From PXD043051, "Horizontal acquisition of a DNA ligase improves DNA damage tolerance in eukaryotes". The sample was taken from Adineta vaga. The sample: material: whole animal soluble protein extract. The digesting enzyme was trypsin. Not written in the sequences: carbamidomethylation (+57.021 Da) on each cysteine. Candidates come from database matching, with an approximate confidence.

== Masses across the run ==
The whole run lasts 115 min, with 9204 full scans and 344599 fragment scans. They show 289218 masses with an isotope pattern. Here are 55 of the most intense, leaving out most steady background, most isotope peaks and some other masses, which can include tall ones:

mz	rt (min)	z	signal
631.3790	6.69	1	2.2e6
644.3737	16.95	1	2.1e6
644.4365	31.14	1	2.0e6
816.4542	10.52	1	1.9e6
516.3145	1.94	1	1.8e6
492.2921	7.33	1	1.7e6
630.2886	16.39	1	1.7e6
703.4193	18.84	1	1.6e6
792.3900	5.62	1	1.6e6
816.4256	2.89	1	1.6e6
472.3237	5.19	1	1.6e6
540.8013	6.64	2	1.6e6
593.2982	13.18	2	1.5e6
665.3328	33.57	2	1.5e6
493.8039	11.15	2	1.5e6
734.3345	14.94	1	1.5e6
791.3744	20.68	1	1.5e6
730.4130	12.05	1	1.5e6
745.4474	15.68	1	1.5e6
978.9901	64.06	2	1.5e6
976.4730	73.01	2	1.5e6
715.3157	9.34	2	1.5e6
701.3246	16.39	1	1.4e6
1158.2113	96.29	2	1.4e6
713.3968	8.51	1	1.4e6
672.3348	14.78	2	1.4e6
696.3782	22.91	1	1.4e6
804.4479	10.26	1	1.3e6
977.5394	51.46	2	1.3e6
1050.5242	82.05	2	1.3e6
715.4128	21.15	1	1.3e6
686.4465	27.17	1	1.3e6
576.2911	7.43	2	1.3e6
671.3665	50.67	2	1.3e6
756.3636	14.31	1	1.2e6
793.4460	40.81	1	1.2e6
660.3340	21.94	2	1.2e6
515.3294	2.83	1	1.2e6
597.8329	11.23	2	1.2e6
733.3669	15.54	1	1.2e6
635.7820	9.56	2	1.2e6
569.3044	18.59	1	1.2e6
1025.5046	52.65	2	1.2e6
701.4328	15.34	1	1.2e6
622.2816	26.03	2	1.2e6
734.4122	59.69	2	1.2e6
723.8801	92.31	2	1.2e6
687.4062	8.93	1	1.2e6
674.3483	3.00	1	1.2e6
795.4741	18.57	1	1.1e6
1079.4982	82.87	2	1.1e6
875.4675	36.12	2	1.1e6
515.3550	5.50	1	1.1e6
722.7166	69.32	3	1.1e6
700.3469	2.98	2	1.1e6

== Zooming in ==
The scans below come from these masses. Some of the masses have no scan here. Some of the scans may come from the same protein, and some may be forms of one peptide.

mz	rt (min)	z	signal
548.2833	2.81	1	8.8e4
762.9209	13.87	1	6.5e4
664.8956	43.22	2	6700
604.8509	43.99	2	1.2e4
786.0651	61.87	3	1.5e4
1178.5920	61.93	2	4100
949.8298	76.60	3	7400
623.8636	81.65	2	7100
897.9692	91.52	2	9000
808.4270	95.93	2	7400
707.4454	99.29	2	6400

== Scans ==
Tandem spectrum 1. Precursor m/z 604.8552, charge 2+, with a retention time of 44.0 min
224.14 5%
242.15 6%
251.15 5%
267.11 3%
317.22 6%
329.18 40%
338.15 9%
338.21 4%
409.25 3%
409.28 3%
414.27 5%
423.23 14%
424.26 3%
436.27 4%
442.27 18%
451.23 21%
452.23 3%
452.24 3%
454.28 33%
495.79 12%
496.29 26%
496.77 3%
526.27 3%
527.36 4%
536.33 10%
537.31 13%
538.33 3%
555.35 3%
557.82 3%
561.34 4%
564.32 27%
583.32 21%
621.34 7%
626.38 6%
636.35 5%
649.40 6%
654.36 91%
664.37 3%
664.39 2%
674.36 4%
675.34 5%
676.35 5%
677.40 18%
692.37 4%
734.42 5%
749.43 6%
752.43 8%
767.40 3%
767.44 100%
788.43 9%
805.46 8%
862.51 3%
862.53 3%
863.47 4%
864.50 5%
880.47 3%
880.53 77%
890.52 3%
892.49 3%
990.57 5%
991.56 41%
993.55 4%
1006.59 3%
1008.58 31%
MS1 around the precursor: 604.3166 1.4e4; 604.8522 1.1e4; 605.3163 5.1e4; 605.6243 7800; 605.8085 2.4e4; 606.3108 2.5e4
Likeliest peptide: SLQLLAEHLGK (99%)
Source protein: Exocyst complex component 7 (EDS130_LOCUS18502, A0A813QA48, Adineta ricciae)
Peak labels: 242.15 internal LQ | 251.15 internal HL | 267.11 internal EH | 317.22 y3 | 329.18 b3 | 338.15 internal AEH | 424.26 b4-18 | 436.27 y4-18 | 442.27 b4 | 451.23 internal LAEH | 454.28 y4 | 495.79 y9-18^2+ | 496.29 y9-17^2+ | 527.36 a5 | 538.33 b5-17 | 555.35 b5 | 561.34 y10^2+ | 583.32 y5 | 626.38 b6 | 636.35 y6-18 | 654.36 y6 | 749.43 y7-18 | 767.44 y7 | 864.50 a8 | 880.53 y8 | 892.49 b8 | 990.57 y9-18 | 991.56 y9-17 | 1008.58 y9

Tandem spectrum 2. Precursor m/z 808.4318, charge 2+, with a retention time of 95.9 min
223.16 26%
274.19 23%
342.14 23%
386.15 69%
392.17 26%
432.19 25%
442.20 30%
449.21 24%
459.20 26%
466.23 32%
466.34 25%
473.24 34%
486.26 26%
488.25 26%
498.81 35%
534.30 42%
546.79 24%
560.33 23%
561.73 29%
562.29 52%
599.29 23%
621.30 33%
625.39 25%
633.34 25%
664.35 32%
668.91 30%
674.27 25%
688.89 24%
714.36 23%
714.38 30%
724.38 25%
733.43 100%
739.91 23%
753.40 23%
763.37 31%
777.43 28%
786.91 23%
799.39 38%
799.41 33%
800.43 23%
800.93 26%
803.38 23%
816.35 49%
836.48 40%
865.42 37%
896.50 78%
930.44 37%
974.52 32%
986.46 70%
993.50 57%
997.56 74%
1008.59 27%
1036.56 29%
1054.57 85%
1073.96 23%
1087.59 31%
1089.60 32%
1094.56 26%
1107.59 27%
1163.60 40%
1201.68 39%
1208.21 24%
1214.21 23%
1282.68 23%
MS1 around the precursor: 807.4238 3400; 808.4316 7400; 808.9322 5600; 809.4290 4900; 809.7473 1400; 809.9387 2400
Likeliest peptide: GLYDLGTYFAQLVR (95%)
Source protein: Exocyst complex component 7 (EDS130_LOCUS18502, A0A813QA48, Adineta ricciae)
Peak labels: 274.19 y2 | 449.21 b4 | 534.30 a5 | 562.29 b5 | 714.36 y12-18^2+ | 733.43 y6 | 799.41 p-18^2+ | 865.42 b8-18 | 896.50 y7 | 997.56 y8 | 1036.56 y9-18 | 1054.57 y9 | 1282.68 y11

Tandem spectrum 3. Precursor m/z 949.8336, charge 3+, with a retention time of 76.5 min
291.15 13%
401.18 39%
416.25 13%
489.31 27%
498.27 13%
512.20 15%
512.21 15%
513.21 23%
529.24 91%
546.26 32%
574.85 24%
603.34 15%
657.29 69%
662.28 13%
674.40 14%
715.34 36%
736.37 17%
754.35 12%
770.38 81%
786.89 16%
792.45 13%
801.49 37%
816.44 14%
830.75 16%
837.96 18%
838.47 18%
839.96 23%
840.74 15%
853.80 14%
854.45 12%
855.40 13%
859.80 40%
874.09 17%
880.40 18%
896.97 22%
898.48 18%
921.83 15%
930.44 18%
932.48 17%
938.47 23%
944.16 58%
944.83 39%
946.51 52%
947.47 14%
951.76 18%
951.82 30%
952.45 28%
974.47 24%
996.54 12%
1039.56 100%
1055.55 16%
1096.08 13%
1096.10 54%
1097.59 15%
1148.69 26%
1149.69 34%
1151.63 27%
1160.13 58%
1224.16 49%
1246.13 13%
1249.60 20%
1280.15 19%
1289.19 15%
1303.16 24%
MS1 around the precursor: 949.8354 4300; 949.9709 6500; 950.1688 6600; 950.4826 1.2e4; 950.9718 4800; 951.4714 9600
Likeliest peptide: SGGAQQQISVVDQMAAQPHIPYAILPK (90%)
Source protein: Uncharacterized protein (EDS130_LOCUS3556, A0A813QZC2, Adineta ricciae)
Peak labels: 401.18 b5 | 512.21 b6-17 | 529.24 b6 | 574.85 y10^2+ | 657.29 b7 | 674.40 y12^2+ | 770.38 b8 | 801.49 y7 | 896.97 y16^2+ | 938.47 b10-18 | 944.16 p-17^3+ | 946.51 y17^2+ | 1039.56 y19^2+ | 1055.55 b11 | 1096.10 y20^2+ | 1148.69 y10 | 1149.69 y10 isotope | 1151.63 y21-17^2+ | 1160.13 y21^2+ | 1224.16 y22^2+ | 1246.13 b24^2+

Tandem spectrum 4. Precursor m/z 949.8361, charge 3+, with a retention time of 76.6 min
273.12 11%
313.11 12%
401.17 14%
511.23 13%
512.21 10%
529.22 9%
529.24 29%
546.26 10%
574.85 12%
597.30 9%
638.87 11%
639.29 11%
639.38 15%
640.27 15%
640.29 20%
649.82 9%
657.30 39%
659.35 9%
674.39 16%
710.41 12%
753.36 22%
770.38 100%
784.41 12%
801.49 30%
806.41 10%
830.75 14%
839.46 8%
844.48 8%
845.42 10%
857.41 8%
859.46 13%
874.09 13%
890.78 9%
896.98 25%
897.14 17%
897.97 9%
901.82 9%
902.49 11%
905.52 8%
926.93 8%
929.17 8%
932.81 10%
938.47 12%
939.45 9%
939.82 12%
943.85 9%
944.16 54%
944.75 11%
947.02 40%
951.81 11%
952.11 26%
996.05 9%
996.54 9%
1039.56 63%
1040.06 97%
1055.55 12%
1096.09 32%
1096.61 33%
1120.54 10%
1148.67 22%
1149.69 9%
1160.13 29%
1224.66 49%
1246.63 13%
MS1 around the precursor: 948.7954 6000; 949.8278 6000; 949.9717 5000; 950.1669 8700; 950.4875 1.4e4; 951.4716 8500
Same precursor as scan 3 and at about the same time. Shared peaks include scan 3's y7, y10, y10^2+, y12^2+, y16^2+, y19^2+, y20^2+ and y21^2+.
Likeliest peptide: SGGAQQQISVVDQMAAQPHIPYAILPK (90%)
Source protein: Uncharacterized protein (EDS130_LOCUS3556, A0A813QZC2, Adineta ricciae)
Peak labels: 273.12 b4 | 401.17 b5 | 511.23 b6-18 | 512.21 b6-17 | 529.24 b6 | 574.85 y10^2+ | 638.87 y11^2+ | 639.29 b7-18 | 640.27 b7-17 | 657.30 b7 | 674.39 y12^2+ | 753.36 b8-17 | 770.38 b8 | 801.49 y7 | 839.46 y15^2+ | 857.41 b9 | 896.98 y16^2+ | 901.82 y25^3+ | 938.47 b10-18 | 939.45 b10-17 | 944.16 p-17^3+ | 996.05 y18^2+ | 1039.56 y19^2+ | 1040.06 y19^2+ isotope | 1055.55 b11 | 1096.09 y20^2+ | 1148.67 y10 | 1160.13 y21^2+

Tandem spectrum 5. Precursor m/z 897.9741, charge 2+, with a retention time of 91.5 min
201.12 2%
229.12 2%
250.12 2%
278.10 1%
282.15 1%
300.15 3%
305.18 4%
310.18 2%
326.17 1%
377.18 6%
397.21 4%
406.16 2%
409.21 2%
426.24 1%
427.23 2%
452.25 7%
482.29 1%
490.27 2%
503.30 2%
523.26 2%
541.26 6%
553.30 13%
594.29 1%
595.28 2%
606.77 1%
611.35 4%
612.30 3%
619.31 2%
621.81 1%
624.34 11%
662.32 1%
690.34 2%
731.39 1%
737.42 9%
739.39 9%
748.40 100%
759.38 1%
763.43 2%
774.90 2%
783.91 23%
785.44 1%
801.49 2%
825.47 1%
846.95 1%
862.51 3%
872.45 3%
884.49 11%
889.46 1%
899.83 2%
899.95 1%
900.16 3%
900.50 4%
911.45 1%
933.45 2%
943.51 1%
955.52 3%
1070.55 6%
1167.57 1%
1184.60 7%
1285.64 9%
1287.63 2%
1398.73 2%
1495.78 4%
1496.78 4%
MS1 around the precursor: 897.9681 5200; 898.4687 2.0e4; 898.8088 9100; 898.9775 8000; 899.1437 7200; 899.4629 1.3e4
Likeliest peptide: DLAPLTNDAFLATFTGK (99%)
Source protein: Uncharacterized protein (EDS130_LOCUS3556, A0A813QZC2, Adineta ricciae)
Peak labels: 201.12 a2 | 229.12 b2 | 282.15 b3-18 | 300.15 b3 | 305.18 y3 | 397.21 b4 | 426.24 internal PLTN | 452.25 y4 | 541.26 internal PLTND | 553.30 y5 | 611.35 b6 | 612.30 internal PLTNDA | 624.34 y6 | 737.42 y7 | 739.39 y14-18^2+ | 748.40 y14^2+ | 783.91 y15^2+ | 884.49 y8 | 889.46 p-17^2+ | 911.45 b9 | 955.52 y9 | 1070.55 y10 | 1167.57 y11-17 | 1184.60 y11 | 1285.64 y12 | 1398.73 y13 | 1495.78 y14 | 1496.78 y14 isotope

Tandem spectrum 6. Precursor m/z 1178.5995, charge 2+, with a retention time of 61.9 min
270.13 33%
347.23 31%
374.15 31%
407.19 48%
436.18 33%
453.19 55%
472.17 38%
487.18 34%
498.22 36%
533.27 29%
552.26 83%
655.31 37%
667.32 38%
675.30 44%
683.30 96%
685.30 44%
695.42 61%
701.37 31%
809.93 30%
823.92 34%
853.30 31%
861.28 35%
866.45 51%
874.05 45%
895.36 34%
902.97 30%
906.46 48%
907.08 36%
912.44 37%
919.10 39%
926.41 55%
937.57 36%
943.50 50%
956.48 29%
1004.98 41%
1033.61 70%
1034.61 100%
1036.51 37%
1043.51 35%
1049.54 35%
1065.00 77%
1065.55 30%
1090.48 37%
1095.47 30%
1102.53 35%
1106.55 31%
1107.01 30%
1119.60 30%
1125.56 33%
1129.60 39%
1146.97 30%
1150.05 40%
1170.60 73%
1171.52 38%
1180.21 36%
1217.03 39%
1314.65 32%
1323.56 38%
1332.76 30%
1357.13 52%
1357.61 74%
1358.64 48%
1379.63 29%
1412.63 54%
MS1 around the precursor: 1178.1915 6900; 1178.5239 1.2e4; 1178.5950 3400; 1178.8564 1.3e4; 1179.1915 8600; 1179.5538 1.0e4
Likeliest peptide: HEWVMPDEALDPIGAPPR[Methyl]PSK (35%) / none of these (65%)
Source protein: ATP synthase subunit d, mitochondrial (EDS130_LOCUS19283, A0A815S7Q7, Adineta ricciae), if the peptide is right
Peak labels: 453.19 b3 | 552.26 b4 | 683.30 b5 | 695.42 y6 | 902.97 y17^2+ | 943.50 y18-18^2+ | 1004.98 b18-17^2+ | 1033.61 y10 | 1095.47 b9 | 1323.56 b11 | 1332.76 y13

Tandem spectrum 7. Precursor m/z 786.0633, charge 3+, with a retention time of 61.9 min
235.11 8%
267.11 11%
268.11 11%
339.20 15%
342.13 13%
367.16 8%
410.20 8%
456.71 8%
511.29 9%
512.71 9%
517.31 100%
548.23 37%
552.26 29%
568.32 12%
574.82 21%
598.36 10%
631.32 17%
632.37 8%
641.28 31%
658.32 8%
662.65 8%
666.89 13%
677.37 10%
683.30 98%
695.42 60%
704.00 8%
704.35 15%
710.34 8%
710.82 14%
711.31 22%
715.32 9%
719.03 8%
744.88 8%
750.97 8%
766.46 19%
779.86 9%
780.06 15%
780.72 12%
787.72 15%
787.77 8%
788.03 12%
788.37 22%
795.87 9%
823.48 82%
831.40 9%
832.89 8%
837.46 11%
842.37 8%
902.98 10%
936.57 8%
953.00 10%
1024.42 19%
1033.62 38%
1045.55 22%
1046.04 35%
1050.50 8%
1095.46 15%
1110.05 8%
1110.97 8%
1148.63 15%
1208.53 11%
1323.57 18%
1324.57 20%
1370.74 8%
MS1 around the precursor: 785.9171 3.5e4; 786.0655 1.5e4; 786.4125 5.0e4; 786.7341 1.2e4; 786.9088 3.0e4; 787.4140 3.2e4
Likeliest peptide: HEWVMPDEALDPIGAPPR[Methyl]PSK (80%) / none of these (20%)
Source protein: ATP synthase subunit d, mitochondrial (EDS130_LOCUS19283, A0A815S7Q7, Adineta ricciae), if the peptide is right
Peak labels: 267.11 b2 | 339.20 internal PIGA | 342.13 internal PDE | 512.71 b8^2+ | 517.31 y10^2+ | 548.23 b9^2+ | 552.26 b4 | 574.82 y11^2+ | 598.36 y5 | 641.28 internal PDEALD | 666.89 y13^2+ | 683.30 b5 | 695.42 y6 | 710.82 b12^2+ | 766.46 y7 | 780.06 p-18^3+ | 795.87 b14^2+ | 823.48 y8 | 831.40 b15^2+ | 837.46 y16^2+ | 902.98 y17^2+ | 936.57 y9 | 1024.42 b8 | 1033.62 y10 | 1045.55 y19^2+ | 1046.04 y19^2+ isotope | 1095.46 b9 | 1110.05 y20^2+ | 1148.63 y11 | 1208.53 b10 | 1323.57 b11 | 1324.57 b11 isotope

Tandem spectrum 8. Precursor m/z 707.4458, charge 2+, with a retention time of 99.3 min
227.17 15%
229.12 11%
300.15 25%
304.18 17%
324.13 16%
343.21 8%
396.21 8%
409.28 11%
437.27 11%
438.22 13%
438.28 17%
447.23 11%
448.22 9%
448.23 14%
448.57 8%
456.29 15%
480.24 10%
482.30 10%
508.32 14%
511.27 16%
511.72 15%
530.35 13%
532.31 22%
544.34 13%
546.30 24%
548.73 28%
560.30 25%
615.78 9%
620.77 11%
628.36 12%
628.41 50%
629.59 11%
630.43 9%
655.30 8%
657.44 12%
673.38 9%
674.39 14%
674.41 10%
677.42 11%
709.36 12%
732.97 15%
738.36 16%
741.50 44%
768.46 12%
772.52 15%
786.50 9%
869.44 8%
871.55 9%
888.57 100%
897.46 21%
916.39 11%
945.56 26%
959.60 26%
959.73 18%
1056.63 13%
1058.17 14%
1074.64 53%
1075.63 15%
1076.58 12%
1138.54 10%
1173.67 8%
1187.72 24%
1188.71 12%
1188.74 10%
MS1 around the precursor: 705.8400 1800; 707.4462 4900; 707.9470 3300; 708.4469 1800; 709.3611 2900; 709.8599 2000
Likeliest peptide: LLLDAFIVLLQR (99%)
Source protein: Exocyst complex component 7 (EDS130_LOCUS18502, A0A813QA48, Adineta ricciae)
Peak labels: 227.17 b2 | 300.15 internal LDA | 437.27 b4-18 | 447.23 internal LDAF | 508.32 b5-18 | 628.41 y5 | 673.38 b6 | 741.50 y6 | 768.46 b7-18 | 871.55 y7-17 | 888.57 y7 | 959.60 y8 | 1056.63 y9-18 | 1074.64 y9 | 1187.72 y10

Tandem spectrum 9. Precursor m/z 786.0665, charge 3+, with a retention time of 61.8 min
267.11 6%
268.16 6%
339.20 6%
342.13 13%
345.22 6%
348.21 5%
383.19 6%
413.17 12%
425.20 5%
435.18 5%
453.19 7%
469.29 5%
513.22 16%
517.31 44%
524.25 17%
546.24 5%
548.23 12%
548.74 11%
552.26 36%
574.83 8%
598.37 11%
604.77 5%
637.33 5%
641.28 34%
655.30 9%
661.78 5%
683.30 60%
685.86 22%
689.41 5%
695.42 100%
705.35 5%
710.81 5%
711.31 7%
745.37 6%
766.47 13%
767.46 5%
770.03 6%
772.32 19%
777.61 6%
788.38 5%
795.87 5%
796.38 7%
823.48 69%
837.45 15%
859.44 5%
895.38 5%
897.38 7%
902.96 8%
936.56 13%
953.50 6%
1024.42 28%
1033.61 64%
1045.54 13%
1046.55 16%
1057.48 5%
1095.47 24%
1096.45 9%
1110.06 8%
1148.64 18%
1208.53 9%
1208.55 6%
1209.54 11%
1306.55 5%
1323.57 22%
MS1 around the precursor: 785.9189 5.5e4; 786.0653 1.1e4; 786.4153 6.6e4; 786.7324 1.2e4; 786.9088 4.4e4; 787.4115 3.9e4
Likeliest peptide: HEWVMPDEALDPIGAPPR[Methyl]PSK (65%) / HEWVMPDEALDPIGAPPRPSK[Methyl] (10%) / none of these (25%)
Source protein: ATP synthase subunit d, mitochondrial (EDS130_LOCUS19283, A0A815S7Q7, Adineta ricciae), if the peptide is right
Peak labels (top candidate): 267.11 b2 | 268.16 internal PIG | 342.13 internal PDE | 348.21 y6^2+ | 383.19 internal DPIG | 413.17 internal PDEA | 425.20 a3 | 435.18 b3-18 | 453.19 b3 | 517.31 y10^2+ | 548.23 b9^2+ | 552.26 b4 | 574.83 y11^2+ | 598.37 y5 | 604.77 b10^2+ | 641.28 internal PDEALD | 655.30 a5 | 683.30 b5 | 695.42 y6 | 710.81 b12^2+ | 711.31 b12^2+ isotope | 766.47 y7 | 795.87 b14^2+ | 823.48 y8 | 837.45 y16^2+ | 895.38 b7 | 902.96 y17^2+ | 936.56 y9 | 1024.42 b8 | 1033.61 y10 | 1045.54 y19^2+ | 1095.47 b9 | 1110.06 y20^2+ | 1148.64 y11 | 1208.55 b10 | 1323.57 b11

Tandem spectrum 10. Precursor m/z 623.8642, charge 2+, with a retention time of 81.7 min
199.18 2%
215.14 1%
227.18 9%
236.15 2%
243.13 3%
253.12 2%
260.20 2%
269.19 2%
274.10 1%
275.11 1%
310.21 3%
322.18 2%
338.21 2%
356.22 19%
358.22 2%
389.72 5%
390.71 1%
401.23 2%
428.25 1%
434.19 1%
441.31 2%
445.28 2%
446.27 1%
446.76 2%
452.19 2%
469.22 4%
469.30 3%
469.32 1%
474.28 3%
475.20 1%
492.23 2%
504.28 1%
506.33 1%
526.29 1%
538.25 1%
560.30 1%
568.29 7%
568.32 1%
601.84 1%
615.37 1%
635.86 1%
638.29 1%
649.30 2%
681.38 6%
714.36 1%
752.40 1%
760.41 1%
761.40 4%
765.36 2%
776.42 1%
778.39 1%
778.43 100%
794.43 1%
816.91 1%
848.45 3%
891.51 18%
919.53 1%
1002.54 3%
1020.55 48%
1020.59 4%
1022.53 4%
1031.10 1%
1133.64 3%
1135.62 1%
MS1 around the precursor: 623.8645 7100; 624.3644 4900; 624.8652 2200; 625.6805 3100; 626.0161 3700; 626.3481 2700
Likeliest peptide: LIELPLVYMR (99%)
Source protein: Exocyst complex component 7 (EDS130_LOCUS18502, A0A813QA48, Adineta ricciae)
Peak labels: 199.18 a2 | 215.14 internal IE-28 | 227.18 b2 | 243.13 internal IE | 310.21 internal PLV | 338.21 b3-18 | 356.22 b3 | 389.72 y6^2+ | 441.31 a4 | 452.19 y3-17 | 469.22 y3 | 469.30 b4 | 568.29 y4 | 681.38 y5 | 761.40 y6-17 | 778.43 y6 | 891.51 y7 | 1002.54 y8-18 | 1020.55 y8 | 1133.64 y9

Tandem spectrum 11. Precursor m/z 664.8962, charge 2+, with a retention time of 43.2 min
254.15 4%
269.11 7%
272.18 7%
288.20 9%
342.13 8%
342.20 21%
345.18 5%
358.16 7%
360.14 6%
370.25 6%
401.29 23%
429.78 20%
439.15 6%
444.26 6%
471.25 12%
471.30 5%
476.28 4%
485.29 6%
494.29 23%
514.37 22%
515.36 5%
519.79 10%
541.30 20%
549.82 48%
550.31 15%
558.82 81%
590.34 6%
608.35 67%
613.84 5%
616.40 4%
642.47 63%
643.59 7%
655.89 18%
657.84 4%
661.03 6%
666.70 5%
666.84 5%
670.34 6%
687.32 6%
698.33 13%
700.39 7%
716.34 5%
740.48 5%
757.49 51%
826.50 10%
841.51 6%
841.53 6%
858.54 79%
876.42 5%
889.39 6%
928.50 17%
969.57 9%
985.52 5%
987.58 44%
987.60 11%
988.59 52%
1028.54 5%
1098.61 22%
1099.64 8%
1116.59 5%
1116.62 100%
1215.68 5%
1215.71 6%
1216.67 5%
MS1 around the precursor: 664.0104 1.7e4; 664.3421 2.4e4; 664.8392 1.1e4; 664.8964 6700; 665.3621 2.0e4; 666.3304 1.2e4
Likeliest peptide: LVEETDKLILR (99%)
Source protein: Exocyst complex component 7 (EDS130_LOCUS18502, A0A813QA48, Adineta ricciae)
Peak labels: 288.20 y2 | 342.20 b3 | 345.18 internal TDK | 358.16 internal VEE | 360.14 internal EET | 370.25 y6-18^2+ | 401.29 y3 | 429.78 y7^2+ | 471.25 b4 | 485.29 y8-18^2+ | 494.29 y8^2+ | 514.37 y4 | 549.82 y9-18^2+ | 550.31 y9-17^2+ | 558.82 y9^2+ | 608.35 y10^2+ | 642.47 y5 | 655.89 p-18^2+ | 687.32 b6 | 740.48 y6-17 | 757.49 y6 | 841.51 y7-17 | 858.54 y7 | 928.50 b8 | 969.57 y8-18 | 987.58 y8 | 988.59 y8 isotope | 1098.61 y9-18 | 1116.62 y9 | 1215.71 y10

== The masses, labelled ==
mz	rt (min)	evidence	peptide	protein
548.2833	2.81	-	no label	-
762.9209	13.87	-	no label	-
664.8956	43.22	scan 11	LVEETDKLILR	Exocyst complex component 7 (A0A813QA48)
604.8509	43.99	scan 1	SLQLLAEHLGK	Exocyst complex component 7 (A0A813QA48)
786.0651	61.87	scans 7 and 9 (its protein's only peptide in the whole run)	HEWVMPDEALDPIGAPPR[Methyl]PSK (uncertain)	ATP synthase subunit d, mitochondrial (A0A815S7Q7), if the peptide is right (rests on one peptide)
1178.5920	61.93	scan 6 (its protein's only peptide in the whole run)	HEWVMPDEALDPIGAPPR[Methyl]PSK (only a guess)	ATP synthase subunit d, mitochondrial (A0A815S7Q7), if the peptide is right (rests on one peptide)
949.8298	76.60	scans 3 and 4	SGGAQQQISVVDQMAAQPHIPYAILPK	Uncharacterized protein (A0A813QZC2)
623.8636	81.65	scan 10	LIELPLVYMR	Exocyst complex component 7 (A0A813QA48)
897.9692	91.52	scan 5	DLAPLTNDAFLATFTGK	Uncharacterized protein (A0A813QZC2)
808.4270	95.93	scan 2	GLYDLGTYFAQLVR	Exocyst complex component 7 (A0A813QA48)
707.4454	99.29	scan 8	LLLDAFIVLLQR	Exocyst complex component 7 (A0A813QA48)

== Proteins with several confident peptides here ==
- Scans 1, 2, 8, 10 and 11: 5 peptides of Exocyst complex component 7 (EDS130_LOCUS18502, A0A813QA48, Adineta ricciae). These scans cover residues 149-159, 225-235, 319-330, 351-360 and 498-511 of its 694 residues.
- Scans 3, 4 and 5: 2 peptides of Uncharacterized protein (EDS130_LOCUS3556, A0A813QZC2, Adineta ricciae). These scans cover residues 26-42 and 153-179 of its 449 residues.